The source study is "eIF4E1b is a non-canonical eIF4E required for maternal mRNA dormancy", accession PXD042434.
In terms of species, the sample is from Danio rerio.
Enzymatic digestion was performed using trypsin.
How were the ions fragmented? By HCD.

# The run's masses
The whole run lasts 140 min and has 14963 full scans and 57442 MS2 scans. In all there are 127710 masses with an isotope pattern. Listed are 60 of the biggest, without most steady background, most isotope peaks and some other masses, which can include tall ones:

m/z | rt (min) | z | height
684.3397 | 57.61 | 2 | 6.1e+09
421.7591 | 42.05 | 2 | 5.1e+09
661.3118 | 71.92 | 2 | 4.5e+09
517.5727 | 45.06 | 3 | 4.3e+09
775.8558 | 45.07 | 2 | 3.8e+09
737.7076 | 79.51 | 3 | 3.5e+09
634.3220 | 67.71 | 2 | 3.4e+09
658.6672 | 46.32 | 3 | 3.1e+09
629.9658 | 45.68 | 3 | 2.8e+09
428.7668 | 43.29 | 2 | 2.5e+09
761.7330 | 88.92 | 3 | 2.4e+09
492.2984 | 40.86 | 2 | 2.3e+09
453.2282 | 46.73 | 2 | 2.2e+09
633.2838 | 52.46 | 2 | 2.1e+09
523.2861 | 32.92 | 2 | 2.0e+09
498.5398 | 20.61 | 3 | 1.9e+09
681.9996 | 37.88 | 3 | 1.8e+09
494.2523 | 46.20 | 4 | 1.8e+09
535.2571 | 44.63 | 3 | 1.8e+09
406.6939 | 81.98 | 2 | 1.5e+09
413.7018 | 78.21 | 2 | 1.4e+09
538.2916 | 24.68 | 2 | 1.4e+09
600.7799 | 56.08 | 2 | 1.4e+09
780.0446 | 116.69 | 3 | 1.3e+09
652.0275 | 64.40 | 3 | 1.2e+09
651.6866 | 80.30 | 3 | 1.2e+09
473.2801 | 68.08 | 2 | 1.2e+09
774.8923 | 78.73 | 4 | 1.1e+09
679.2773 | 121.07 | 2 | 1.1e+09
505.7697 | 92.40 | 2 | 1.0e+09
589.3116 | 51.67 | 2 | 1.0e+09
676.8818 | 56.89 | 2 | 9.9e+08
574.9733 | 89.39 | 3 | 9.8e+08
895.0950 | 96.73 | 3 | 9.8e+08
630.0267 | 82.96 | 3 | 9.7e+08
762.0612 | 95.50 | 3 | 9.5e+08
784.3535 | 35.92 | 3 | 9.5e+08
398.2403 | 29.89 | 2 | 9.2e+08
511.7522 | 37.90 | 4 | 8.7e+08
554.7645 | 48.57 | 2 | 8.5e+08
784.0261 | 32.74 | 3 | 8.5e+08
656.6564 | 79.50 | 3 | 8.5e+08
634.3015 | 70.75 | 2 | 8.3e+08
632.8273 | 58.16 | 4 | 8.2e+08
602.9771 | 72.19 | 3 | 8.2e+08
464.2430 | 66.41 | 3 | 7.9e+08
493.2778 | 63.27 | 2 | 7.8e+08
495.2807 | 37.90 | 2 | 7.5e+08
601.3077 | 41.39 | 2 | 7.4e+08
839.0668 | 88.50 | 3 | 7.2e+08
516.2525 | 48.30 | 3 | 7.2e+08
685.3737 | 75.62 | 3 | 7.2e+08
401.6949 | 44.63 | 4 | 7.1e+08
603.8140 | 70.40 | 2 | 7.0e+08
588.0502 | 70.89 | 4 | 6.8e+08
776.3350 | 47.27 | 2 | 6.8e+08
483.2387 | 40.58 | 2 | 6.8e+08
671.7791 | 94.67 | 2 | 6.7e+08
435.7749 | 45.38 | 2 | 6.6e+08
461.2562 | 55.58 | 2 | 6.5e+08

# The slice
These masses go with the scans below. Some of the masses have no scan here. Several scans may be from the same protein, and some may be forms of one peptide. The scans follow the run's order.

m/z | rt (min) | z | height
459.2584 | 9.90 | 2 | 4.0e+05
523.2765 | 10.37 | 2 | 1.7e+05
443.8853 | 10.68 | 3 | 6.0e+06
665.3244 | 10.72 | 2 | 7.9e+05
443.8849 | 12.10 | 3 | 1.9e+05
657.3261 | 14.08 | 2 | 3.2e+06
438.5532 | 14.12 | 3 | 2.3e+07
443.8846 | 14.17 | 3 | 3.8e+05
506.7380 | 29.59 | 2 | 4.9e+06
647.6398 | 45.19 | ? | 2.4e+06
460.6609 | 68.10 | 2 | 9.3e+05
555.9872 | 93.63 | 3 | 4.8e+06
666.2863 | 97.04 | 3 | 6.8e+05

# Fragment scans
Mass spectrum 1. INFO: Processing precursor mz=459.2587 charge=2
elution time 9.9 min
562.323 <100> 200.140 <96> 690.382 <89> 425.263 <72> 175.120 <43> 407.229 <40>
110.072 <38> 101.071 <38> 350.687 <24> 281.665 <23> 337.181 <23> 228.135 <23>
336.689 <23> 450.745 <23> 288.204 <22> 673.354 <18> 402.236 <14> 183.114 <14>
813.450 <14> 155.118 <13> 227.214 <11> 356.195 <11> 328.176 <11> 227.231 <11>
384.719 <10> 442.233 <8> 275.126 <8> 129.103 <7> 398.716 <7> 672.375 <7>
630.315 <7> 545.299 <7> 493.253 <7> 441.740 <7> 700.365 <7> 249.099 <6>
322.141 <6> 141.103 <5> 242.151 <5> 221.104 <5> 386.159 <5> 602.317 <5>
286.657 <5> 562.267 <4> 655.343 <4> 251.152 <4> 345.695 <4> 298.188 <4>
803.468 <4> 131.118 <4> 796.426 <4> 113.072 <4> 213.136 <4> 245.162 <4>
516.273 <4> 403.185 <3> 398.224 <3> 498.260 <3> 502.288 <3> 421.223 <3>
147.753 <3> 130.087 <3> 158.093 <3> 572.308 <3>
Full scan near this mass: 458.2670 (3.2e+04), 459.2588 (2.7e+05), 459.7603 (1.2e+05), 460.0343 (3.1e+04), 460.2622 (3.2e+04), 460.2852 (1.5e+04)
Assignment: NLQHHIR 0.99
Source protein: Wilms tumor protein homolog (42sp43, A0A8M1NDU3)
Annotated peaks: [(175.120, "y1"), (288.204, "y2"), (425.263, "y3"), (562.323, "y4"), (281.665, "y4²⁺"), (690.382, "y5"), (345.695, "y5²⁺"), (803.468, "y6"), (402.236, "y6²⁺"), (228.135, "b2"), (356.195, "b3"), (493.253, "b4"), (630.315, "b5"), (158.093, "y1-NH3"), (545.299, "y4-NH3"), (673.354, "y5-NH3"), (337.181, "y5-NH3²⁺"), (200.140, "a2"), (602.317, "a5"), (450.745, "p-NH3²⁺"), (242.151, "LQ internal"), (251.152, "HI internal"), (275.126, "HH internal"), (403.185, "QHH internal"), (516.273, "LQHH internal"), (101.071, "Imm-Q"), (110.072, "Imm-H")]

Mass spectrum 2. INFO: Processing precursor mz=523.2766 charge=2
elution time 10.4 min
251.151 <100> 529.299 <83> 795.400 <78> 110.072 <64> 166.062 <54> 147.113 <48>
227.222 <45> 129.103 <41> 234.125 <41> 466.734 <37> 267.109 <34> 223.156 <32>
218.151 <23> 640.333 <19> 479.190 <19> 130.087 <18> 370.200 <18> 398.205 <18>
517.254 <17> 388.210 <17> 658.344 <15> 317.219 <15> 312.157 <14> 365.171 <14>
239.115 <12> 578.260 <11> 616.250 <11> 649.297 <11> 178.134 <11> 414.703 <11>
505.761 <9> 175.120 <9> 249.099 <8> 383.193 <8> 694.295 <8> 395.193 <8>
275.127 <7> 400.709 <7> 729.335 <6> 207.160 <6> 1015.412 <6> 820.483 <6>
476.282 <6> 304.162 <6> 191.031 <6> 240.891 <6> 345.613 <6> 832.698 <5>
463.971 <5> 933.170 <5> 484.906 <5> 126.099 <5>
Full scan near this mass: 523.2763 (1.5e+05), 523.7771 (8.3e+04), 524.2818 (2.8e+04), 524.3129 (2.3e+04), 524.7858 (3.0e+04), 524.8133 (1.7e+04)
Assignment: LHHEPDVAK 0.99
Source protein: Wilms tumor protein homolog (42sp43, A0A8M1NDU3)
Annotated peaks: [(147.113, "y1"), (218.151, "y2"), (317.219, "y3"), (529.299, "y5"), (658.344, "y6"), (795.400, "y7"), (398.205, "y7²⁺"), (466.734, "y8²⁺"), (251.151, "b2"), (388.210, "b3"), (517.254, "b4"), (729.335, "b6"), (365.171, "b6²⁺"), (414.703, "b7²⁺"), (129.103, "y1-H2O"), (130.087, "y1-NH3"), (640.333, "y6-H2O"), (370.200, "b3-H2O"), (223.156, "a2"), (239.115, "HE-CO internal"), (249.099, "HE-H2O internal"), (267.109, "HE internal"), (275.127, "HH internal"), (312.157, "PDV internal"), (383.193, "PDVA internal"), (479.190, "HEPD internal"), (110.072, "Imm-H")]

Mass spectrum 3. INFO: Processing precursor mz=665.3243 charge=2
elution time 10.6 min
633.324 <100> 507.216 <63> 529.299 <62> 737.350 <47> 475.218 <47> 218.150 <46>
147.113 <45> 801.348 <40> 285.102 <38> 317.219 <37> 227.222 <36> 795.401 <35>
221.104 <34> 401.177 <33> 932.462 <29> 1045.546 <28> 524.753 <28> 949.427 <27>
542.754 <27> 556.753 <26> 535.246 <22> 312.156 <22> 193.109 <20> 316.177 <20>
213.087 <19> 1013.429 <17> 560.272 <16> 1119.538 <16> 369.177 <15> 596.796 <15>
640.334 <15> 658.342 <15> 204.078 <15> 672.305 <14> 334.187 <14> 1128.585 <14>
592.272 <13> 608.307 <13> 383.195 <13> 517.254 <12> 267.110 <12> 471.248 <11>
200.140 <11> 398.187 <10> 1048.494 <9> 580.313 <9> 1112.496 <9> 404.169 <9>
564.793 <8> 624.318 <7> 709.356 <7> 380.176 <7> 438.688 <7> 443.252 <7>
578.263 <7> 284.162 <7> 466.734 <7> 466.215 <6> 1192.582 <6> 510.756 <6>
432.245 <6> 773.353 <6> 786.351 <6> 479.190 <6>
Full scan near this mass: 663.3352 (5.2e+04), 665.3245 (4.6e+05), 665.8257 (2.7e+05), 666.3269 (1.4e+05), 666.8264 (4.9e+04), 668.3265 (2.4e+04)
Compared with scan 2, the neutral mass is about 284.10 Da heavier. The peaks in common include scan 2's y1, y2, y3, y5, y6, y7 and y8²⁺. Shifted by that mass, divided by the ion's charge: that scan's b2 to 535.246 (b4 here), b3 to 672.305 (b5 here), b4 to 801.348 (b6 here), b6 to 1013.429 (b8 here), b6²⁺ to 507.216 (b8²⁺ here).
Assignment: HM(ox)LHHEPDVAK 0.99
Source protein: Wilms tumor protein homolog (42sp43, A0A8M1NDU3)
Annotated peaks: [(147.113, "y1"), (218.150, "y2"), (317.219, "y3"), (432.245, "y4"), (529.299, "y5"), (658.342, "y6"), (795.401, "y7"), (932.462, "y8"), (466.734, "y8²⁺"), (1045.546, "y9"), (1192.582, "y10"), (596.796, "y10²⁺"), (285.102, "b2"), (398.187, "b3"), (535.246, "b4"), (672.305, "b5"), (801.348, "b6"), (401.177, "b6²⁺"), (1013.429, "b8"), (507.216, "b8²⁺"), (1112.496, "b9"), (556.753, "b9²⁺"), (592.272, "b10²⁺"), (200.140, "y2-H2O"), (640.334, "y6-H2O"), (1128.585, "y10-CH4SO"), (564.793, "y10-CH4SO²⁺"), (221.104, "b2-CH4SO"), (334.187, "b3-CH4SO"), (380.176, "b3-H2O"), (471.248, "b4-CH4SO"), (608.307, "b5-CH4SO"), (737.350, "b6-CH4SO"), (949.427, "b8-CH4SO"), (1048.494, "b9-CH4SO"), (1119.538, "b10-CH4SO"), (773.353, "a6"), (633.324, "p-CH4SO²⁺"), (213.087, "PD internal"), (267.110, "HE internal"), (312.156, "PDV internal"), (383.195, "PDVA internal"), (404.169, "HHE internal"), (479.190, "HEPD internal"), (517.254, "LHHE internal")]

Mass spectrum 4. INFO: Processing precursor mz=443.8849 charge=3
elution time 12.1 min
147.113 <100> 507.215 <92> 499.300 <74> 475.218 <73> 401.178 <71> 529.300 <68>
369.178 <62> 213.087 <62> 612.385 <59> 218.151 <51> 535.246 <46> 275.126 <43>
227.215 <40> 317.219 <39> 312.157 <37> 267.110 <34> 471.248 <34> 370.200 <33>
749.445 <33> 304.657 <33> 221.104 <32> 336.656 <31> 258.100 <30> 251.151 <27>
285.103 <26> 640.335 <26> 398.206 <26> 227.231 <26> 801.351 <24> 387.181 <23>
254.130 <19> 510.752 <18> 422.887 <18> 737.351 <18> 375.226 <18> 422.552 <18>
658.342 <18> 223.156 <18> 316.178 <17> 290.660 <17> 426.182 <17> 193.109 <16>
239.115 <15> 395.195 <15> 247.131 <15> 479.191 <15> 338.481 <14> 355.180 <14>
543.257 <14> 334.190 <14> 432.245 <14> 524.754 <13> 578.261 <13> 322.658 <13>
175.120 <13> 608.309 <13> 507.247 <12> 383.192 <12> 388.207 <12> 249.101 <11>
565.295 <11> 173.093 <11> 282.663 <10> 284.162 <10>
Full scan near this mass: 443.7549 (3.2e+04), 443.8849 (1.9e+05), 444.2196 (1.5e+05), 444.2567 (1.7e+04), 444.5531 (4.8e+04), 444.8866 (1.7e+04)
Same neutral mass as scan 3, at another charge. Shared peaks include scan 3's b6²⁺, b8²⁺, y1, y2, y3, y4, y5 and y6.
Assignment: HM(ox)LHHEPDVAK 0.99
Source protein: Wilms tumor protein homolog (42sp43, A0A8M1NDU3)
Annotated peaks: [(147.113, "y1"), (218.151, "y2"), (317.219, "y3"), (432.245, "y4"), (529.300, "y5"), (658.342, "y6"), (398.206, "y7²⁺"), (285.103, "b2"), (535.246, "b4"), (336.656, "b5²⁺"), (801.351, "b6"), (401.178, "b6²⁺"), (507.215, "b8²⁺"), (640.335, "y6-H2O"), (221.104, "b2-CH4SO"), (334.190, "b3-CH4SO"), (471.248, "b4-CH4SO"), (608.309, "b5-CH4SO"), (737.351, "b6-CH4SO"), (422.552, "p-CH4SO³⁺"), (312.157, "PDV internal"), (383.192, "PDVA internal"), (388.207, "LHH internal"), (479.191, "HEPD internal"), (422.887, "p-CH4SO³⁺+i")]

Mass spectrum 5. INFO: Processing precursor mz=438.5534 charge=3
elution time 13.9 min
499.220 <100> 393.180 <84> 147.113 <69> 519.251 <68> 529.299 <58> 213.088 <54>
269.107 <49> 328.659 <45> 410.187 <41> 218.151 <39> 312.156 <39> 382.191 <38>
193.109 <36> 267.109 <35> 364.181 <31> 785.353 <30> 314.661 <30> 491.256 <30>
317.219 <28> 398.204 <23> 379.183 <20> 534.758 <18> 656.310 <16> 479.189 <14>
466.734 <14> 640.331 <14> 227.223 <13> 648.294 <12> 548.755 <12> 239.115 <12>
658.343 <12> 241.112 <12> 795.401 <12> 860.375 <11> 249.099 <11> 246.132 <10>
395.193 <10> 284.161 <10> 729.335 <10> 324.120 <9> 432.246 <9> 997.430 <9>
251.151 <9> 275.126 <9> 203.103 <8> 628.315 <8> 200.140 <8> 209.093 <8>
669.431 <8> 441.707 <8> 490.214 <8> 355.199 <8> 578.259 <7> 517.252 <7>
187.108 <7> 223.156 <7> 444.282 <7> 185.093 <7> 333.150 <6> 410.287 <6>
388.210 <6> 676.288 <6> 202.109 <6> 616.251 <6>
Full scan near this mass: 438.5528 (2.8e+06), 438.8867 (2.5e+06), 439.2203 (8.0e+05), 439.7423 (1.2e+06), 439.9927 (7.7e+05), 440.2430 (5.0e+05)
Against scan 4, this peptide measures about 15.99 Da lighter. Recurring here: that scan's y1, y2, y3, y4, y5, y6 and y7²⁺. Shifted by that mass, divided by the ion's charge: that scan's b2 to 269.107, b4 to 519.251, b5²⁺ to 328.659, b6 to 785.353, b6²⁺ to 393.180.
Assignment: HMLHHEPDVAK 0.99
Source protein: Wilms tumor protein homolog (42sp43, A0A8M1NDU3)
Annotated peaks: [(147.113, "y1"), (218.151, "y2"), (317.219, "y3"), (432.246, "y4"), (529.299, "y5"), (658.343, "y6"), (795.401, "y7"), (398.204, "y7²⁺"), (466.734, "y8²⁺"), (269.107, "b2"), (382.191, "b3"), (519.251, "b4"), (656.310, "b5"), (328.659, "b5²⁺"), (785.353, "b6"), (393.180, "b6²⁺"), (441.707, "b7²⁺"), (997.430, "b8"), (499.220, "b8²⁺"), (548.755, "b9²⁺"), (200.140, "y2-H2O"), (640.331, "y6-H2O"), (364.181, "b3-H2O"), (490.214, "b8-H2O²⁺"), (241.112, "a2"), (491.256, "a4"), (628.315, "a5"), (185.093, "PD-CO internal"), (213.088, "PD internal"), (223.156, "LH-CO internal"), (239.115, "HE-CO internal"), (249.099, "HE-H2O internal"), (251.151, "LH internal"), (267.109, "HE internal"), (275.126, "HH internal"), (312.156, "PDV internal"), (388.210, "LHH internal"), (479.189, "HEPD internal"), (517.252, "LHHE internal")]

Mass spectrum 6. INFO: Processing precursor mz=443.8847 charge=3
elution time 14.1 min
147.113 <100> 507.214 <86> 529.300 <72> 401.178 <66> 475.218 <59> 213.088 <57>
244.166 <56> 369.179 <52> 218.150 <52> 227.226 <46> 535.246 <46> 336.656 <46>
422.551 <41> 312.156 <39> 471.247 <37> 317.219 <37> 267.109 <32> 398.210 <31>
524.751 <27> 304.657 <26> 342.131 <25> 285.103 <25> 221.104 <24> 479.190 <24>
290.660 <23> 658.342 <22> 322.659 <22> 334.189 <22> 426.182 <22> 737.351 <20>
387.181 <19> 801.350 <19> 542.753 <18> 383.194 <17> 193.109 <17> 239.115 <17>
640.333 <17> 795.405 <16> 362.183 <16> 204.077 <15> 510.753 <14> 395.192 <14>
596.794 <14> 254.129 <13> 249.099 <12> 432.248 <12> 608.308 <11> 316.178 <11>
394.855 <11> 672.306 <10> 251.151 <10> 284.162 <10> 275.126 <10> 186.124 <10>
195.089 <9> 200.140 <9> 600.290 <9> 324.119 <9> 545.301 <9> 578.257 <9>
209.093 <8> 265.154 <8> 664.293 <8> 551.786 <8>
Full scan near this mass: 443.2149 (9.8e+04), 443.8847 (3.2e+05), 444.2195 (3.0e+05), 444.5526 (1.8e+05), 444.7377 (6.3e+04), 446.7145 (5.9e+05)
The same precursor as scan 4, but 2 min later. The peaks in common include that scan's b6²⁺, b8²⁺, y1, y2, y3, y4, y5 and y6.
Assignment: HM(ox)LHHEPDVAK 0.99
Source protein: Wilms tumor protein homolog (42sp43, A0A8M1NDU3)
Annotated peaks: [(147.113, "y1"), (218.150, "y2"), (317.219, "y3"), (432.248, "y4"), (529.300, "y5"), (265.154, "y5²⁺"), (658.342, "y6"), (795.405, "y7"), (596.794, "y10²⁺"), (285.103, "b2"), (535.246, "b4"), (672.306, "b5"), (336.656, "b5²⁺"), (801.350, "b6"), (401.178, "b6²⁺"), (507.214, "b8²⁺"), (200.140, "y2-H2O"), (640.333, "y6-H2O"), (221.104, "b2-CH4SO"), (334.189, "b3-CH4SO"), (471.247, "b4-CH4SO"), (608.308, "b5-CH4SO"), (737.351, "b6-CH4SO"), (422.551, "p-CH4SO³⁺"), (213.088, "PD internal"), (239.115, "HE-CO internal"), (249.099, "HE-H2O internal"), (251.151, "LH internal"), (267.109, "HE internal"), (275.126, "HH internal"), (312.156, "PDV internal"), (324.119, "EPD-H2O internal"), (342.131, "EPD internal"), (383.194, "PDVA internal"), (479.190, "HEPD internal")]

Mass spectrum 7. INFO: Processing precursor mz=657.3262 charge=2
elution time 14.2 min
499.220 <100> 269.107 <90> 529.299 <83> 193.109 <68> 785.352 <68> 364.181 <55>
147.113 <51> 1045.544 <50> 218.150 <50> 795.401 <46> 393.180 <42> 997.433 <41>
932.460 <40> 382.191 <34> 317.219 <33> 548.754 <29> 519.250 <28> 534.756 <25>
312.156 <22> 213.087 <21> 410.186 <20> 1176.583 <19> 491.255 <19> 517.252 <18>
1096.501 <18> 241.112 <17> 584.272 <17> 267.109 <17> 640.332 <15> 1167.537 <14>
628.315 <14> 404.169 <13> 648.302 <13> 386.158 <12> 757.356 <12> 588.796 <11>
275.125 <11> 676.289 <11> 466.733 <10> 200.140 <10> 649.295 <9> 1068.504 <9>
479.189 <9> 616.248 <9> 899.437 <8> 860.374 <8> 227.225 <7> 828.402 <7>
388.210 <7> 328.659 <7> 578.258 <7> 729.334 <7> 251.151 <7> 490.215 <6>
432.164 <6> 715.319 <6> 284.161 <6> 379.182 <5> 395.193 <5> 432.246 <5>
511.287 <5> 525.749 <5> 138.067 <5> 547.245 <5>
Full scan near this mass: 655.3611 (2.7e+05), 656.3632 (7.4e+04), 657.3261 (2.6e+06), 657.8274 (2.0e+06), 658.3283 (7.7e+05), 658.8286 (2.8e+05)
Same neutral mass as scan 5, at another charge and at about the same time. Recurring here: scan 5's b9²⁺, y1, y2, y3, y4, y5, y7 and y8²⁺.
Assignment: HMLHHEPDVAK 0.99
Source protein: Wilms tumor protein homolog (42sp43, A0A8M1NDU3)
Annotated peaks: [(147.113, "y1"), (218.150, "y2"), (317.219, "y3"), (432.246, "y4"), (529.299, "y5"), (795.401, "y7"), (932.460, "y8"), (466.733, "y8²⁺"), (1045.544, "y9"), (1176.583, "y10"), (588.796, "y10²⁺"), (269.107, "b2"), (382.191, "b3"), (519.250, "b4"), (328.659, "b5²⁺"), (785.352, "b6"), (393.180, "b6²⁺"), (997.433, "b8"), (499.220, "b8²⁺"), (1096.501, "b9"), (548.754, "b9²⁺"), (1167.537, "b10"), (584.272, "b10²⁺"), (200.140, "y2-H2O"), (511.287, "y5-H2O"), (640.332, "y6-H2O"), (364.181, "b3-H2O"), (490.215, "b8-H2O²⁺"), (241.112, "a2"), (491.255, "a4"), (757.356, "a6"), (1068.504, "a9"), (213.087, "PD internal"), (251.151, "LH internal"), (267.109, "HE internal"), (275.125, "HH internal"), (312.156, "PDV internal"), (386.158, "HHE-H2O internal"), (388.210, "LHH internal"), (404.169, "HHE internal"), (479.189, "HEPD internal"), (517.252, "LHHE internal")]

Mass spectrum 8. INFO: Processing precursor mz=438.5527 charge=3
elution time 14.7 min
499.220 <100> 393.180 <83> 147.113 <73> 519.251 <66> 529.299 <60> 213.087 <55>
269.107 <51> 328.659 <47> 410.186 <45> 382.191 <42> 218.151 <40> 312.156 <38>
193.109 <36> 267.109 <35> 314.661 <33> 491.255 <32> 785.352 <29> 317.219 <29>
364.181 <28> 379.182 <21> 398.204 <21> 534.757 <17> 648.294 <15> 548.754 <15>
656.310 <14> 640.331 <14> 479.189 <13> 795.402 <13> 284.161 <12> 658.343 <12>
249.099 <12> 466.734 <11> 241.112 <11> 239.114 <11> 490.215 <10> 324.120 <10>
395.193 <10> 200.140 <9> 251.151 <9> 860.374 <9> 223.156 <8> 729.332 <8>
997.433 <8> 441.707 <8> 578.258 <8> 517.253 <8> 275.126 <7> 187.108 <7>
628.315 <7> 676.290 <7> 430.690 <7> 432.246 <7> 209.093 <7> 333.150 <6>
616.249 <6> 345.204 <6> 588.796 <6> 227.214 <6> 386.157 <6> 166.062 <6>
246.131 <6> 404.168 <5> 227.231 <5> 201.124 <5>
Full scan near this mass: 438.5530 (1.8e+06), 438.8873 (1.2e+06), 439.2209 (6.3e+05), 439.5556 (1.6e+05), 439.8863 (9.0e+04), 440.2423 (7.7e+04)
The same neutral mass as scan 7, in a different charge state and at about the same time. Recurring here: scan 7's y1, y2, y3, y4, y5, y7, y8²⁺ and y10²⁺.
Assignment: HMLHHEPDVAK 0.99
Source protein: Wilms tumor protein homolog (42sp43, A0A8M1NDU3)
Annotated peaks: [(147.113, "y1"), (218.151, "y2"), (317.219, "y3"), (432.246, "y4"), (529.299, "y5"), (658.343, "y6"), (795.402, "y7"), (398.204, "y7²⁺"), (466.734, "y8²⁺"), (588.796, "y10²⁺"), (269.107, "b2"), (382.191, "b3"), (519.251, "b4"), (656.310, "b5"), (328.659, "b5²⁺"), (785.352, "b6"), (393.180, "b6²⁺"), (441.707, "b7²⁺"), (997.433, "b8"), (499.220, "b8²⁺"), (548.754, "b9²⁺"), (200.140, "y2-H2O"), (201.124, "y2-NH3"), (640.331, "y6-H2O"), (364.181, "b3-H2O"), (490.215, "b8-H2O²⁺"), (241.112, "a2"), (491.255, "a4"), (628.315, "a5"), (213.087, "PD internal"), (223.156, "LH-CO internal"), (239.114, "HE-CO internal"), (249.099, "HE-H2O internal"), (251.151, "LH internal"), (267.109, "HE internal"), (275.126, "HH internal"), (312.156, "PDV internal"), (386.157, "HHE-H2O internal"), (404.168, "HHE internal"), (479.189, "HEPD internal"), (517.253, "LHHE internal")]

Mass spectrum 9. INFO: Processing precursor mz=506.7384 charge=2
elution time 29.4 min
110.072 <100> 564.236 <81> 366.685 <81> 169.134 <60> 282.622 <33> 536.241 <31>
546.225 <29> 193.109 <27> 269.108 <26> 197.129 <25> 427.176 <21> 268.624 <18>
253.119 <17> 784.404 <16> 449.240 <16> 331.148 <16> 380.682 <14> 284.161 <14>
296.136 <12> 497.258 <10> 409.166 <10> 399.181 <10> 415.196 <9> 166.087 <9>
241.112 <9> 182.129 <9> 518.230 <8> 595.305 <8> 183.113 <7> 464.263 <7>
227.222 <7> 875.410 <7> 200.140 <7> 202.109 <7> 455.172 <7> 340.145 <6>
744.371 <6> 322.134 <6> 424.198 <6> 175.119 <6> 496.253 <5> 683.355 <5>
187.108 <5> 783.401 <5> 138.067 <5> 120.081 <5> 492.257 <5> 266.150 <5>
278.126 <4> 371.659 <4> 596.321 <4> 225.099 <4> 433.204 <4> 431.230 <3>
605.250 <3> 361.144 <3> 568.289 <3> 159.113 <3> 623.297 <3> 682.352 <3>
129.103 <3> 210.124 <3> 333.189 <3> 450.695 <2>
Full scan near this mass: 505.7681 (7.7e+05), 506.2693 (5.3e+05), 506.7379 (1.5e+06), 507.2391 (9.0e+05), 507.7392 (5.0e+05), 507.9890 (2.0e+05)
Assignment: HMASHPVSF 0.99
Source protein: Wilms tumor protein homolog (42sp43, A0A8M1NDU3)
Annotated peaks: [(166.087, "y1"), (253.119, "y2"), (449.240, "y4"), (744.371, "y7"), (875.410, "y8"), (269.108, "b2"), (340.145, "b3"), (427.176, "b4"), (564.236, "b5"), (282.622, "b5²⁺"), (331.148, "b6²⁺"), (380.682, "b7²⁺"), (424.198, "b8²⁺"), (431.230, "y4-H2O"), (568.289, "y5-H2O"), (322.134, "b3-H2O"), (409.166, "b4-H2O"), (546.225, "b5-H2O"), (415.196, "b8-H2O²⁺"), (241.112, "a2"), (399.181, "a4"), (536.241, "a5"), (159.113, "VS-CO internal"), (169.134, "PV-CO internal"), (187.108, "VS internal"), (197.129, "PV internal"), (225.099, "SH internal"), (266.150, "PVS-H2O internal"), (278.126, "ASH-H2O internal"), (284.161, "PVS internal"), (296.136, "ASH internal"), (110.072, "Imm-H"), (120.081, "Imm-F")]

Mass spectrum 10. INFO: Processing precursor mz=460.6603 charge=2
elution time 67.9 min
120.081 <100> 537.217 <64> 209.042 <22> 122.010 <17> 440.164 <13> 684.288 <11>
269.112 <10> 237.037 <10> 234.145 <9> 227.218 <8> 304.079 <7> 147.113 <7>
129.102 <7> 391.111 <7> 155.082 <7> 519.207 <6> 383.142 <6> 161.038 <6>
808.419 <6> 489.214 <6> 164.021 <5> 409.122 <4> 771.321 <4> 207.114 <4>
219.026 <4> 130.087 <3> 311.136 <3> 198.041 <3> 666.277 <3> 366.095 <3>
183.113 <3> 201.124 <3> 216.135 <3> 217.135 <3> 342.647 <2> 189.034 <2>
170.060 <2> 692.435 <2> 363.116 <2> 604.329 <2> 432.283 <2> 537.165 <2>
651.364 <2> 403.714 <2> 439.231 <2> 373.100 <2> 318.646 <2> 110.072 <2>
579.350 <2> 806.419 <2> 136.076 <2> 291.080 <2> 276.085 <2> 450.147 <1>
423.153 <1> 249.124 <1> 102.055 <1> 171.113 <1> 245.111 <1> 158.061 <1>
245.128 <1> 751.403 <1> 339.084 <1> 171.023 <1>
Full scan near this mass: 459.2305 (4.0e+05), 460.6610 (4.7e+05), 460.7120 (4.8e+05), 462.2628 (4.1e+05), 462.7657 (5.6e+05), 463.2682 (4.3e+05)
Assignment: C[+45.9877]SFPGC[+45.9877]SK 0.90
Source protein: Wilms tumor protein homolog (42sp43, A0A8M1NDU3)
Annotated peaks: [(147.113, "y1"), (234.145, "y2"), (383.142, "y3"), (440.164, "y4"), (537.217, "y5"), (269.112, "y5²⁺"), (684.288, "y6"), (342.647, "y6²⁺"), (771.321, "y7"), (237.037, "b2"), (129.102, "y1-H2O"), (130.087, "y1-NH3"), (216.135, "y2-H2O"), (519.207, "y5-H2O"), (666.277, "y6-H2O"), (219.026, "b2-H2O"), (366.095, "b3-H2O"), (122.010, "a1"), (209.042, "a2"), (155.082, "PG internal"), (217.135, "FP-CO internal"), (245.128, "FP internal"), (304.079, "PGC[+45.9877] internal"), (391.111, "PGC[+45.9877]S internal"), (120.081, "Imm-F")]

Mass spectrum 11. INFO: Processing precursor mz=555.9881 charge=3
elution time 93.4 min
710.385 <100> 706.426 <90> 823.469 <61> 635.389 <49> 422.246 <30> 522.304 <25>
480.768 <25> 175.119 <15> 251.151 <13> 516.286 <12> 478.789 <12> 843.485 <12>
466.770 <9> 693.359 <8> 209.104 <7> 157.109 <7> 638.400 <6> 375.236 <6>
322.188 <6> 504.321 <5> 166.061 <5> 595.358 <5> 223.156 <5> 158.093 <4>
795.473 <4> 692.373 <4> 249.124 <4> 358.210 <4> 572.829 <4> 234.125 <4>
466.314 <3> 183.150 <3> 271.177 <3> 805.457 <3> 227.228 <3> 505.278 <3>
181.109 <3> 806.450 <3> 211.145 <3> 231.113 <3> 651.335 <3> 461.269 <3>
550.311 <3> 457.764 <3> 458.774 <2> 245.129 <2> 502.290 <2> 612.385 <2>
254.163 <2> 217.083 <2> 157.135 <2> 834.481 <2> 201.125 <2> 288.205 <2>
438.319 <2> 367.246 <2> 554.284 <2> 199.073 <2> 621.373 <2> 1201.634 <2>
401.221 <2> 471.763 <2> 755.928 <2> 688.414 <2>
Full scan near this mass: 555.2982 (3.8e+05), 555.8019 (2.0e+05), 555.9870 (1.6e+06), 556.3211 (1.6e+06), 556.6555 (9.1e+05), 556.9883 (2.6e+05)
Assignment: RPLVEDLHALFSLR 0.99
Source protein: Wilms tumor protein homolog (42sp43, A0A8M1NDU3)
Annotated peaks: [(175.119, "y1"), (288.205, "y2"), (375.236, "y3"), (522.304, "y4"), (635.389, "y5"), (706.426, "y6"), (843.485, "y7"), (422.246, "y7²⁺"), (478.789, "y8²⁺"), (254.163, "b2"), (367.246, "b3"), (466.314, "b4"), (595.358, "b5"), (710.385, "b6"), (823.469, "b7"), (480.768, "b8²⁺"), (516.286, "b9²⁺"), (572.829, "b10²⁺"), (157.109, "y1-H2O"), (158.093, "y1-NH3"), (271.177, "y2-NH3"), (358.210, "y3-NH3"), (505.278, "y4-NH3"), (688.414, "y6-H2O"), (692.373, "b6-H2O"), (693.359, "b6-NH3"), (805.457, "b7-H2O"), (806.450, "b7-NH3"), (471.763, "b8-H2O²⁺"), (438.319, "a4"), (795.473, "a7"), (550.311, "p-NH3³⁺"), (181.109, "HA-CO internal"), (183.150, "PL-CO internal"), (201.125, "SL internal"), (209.104, "HA internal"), (211.145, "PL internal"), (223.156, "LH-CO internal"), (251.151, "LH internal"), (322.188, "LHA internal"), (554.284, "PLVED internal")]

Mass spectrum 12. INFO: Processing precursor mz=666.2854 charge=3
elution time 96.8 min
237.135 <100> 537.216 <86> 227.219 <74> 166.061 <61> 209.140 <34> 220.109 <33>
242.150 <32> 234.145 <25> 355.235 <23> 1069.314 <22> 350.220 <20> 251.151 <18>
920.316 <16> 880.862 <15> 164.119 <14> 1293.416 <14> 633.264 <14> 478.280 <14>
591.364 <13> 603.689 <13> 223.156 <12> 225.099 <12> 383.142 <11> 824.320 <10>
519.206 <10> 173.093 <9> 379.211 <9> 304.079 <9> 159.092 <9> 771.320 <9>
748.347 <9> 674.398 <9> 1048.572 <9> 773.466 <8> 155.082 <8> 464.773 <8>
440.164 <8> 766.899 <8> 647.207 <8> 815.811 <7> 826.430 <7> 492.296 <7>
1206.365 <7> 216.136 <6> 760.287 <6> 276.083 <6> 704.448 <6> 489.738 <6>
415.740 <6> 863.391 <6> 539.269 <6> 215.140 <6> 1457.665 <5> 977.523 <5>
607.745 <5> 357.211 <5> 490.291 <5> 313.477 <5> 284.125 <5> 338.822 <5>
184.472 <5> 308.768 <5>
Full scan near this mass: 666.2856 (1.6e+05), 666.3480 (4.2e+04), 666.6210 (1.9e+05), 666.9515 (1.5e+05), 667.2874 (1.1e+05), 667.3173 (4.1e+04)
Against scan 10, the neutral mass is about 1076.53 Da heavier. Recurring here: scan 10's y2, y3, y4, y5 and y7.
Assignment: VHLQLLSHC[+45.9877]C[+45.9877]SFPGC[+45.9877]SK 0.90
Source protein: Wilms tumor protein homolog (42sp43, A0A8M1NDU3)
Annotated peaks: [(234.145, "y2"), (383.142, "y3"), (440.164, "y4"), (537.216, "y5"), (771.320, "y7"), (920.316, "y8"), (1069.314, "y9"), (1206.365, "y10"), (603.689, "y10²⁺"), (1293.416, "y11"), (647.207, "y11²⁺"), (760.287, "y13²⁺"), (824.320, "y14²⁺"), (880.862, "y15²⁺"), (633.264, "y16³⁺"), (237.135, "b2"), (350.220, "b3"), (478.280, "b4"), (591.364, "b5"), (704.448, "b6"), (464.773, "b8²⁺"), (539.269, "b9²⁺"), (216.136, "y2-H2O"), (519.206, "y5-H2O"), (815.811, "y14-NH3²⁺"), (773.466, "b7-H2O"), (209.140, "a2"), (155.082, "PG internal"), (223.156, "HL-CO internal"), (225.099, "SH internal"), (242.150, "LQ internal"), (251.151, "HL internal"), (304.079, "PGC[+45.9877] internal"), (355.235, "LQL internal"), (379.211, "HLQ internal"), (492.296, "HLQL internal")]

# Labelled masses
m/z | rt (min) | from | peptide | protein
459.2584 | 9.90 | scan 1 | NLQHHIR | 42sp43
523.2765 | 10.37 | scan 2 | LHHEPDVAK | 42sp43
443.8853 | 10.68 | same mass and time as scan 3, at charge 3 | HM(ox)LHHEPDVAK | 42sp43
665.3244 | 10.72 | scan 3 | HM(ox)LHHEPDVAK | 42sp43
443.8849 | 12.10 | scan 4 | HM(ox)LHHEPDVAK | 42sp43
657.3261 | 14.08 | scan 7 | HMLHHEPDVAK | 42sp43
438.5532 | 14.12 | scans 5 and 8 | HMLHHEPDVAK | 42sp43
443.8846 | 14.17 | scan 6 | HM(ox)LHHEPDVAK | 42sp43
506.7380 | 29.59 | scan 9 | HMASHPVSF | 42sp43
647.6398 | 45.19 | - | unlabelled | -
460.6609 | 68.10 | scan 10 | C[+45.9877]SFPGC[+45.9877]SK | 42sp43
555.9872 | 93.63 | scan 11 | RPLVEDLHALFSLR | 42sp43
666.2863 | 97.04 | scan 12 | VHLQLLSHC[+45.9877]C[+45.9877]SFPGC[+45.9877]SK | 42sp43

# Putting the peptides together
- Scans 1, 2, 3, 4, 5, 6, 7, 8, 9, 10, 11 and 12: 7 peptides of Wilms tumor protein homolog (42sp43, A0A8M1NDU3). These scans cover residues 186-194, 239-245, 247-263, 274-284 and 306-319 of its 366 residues.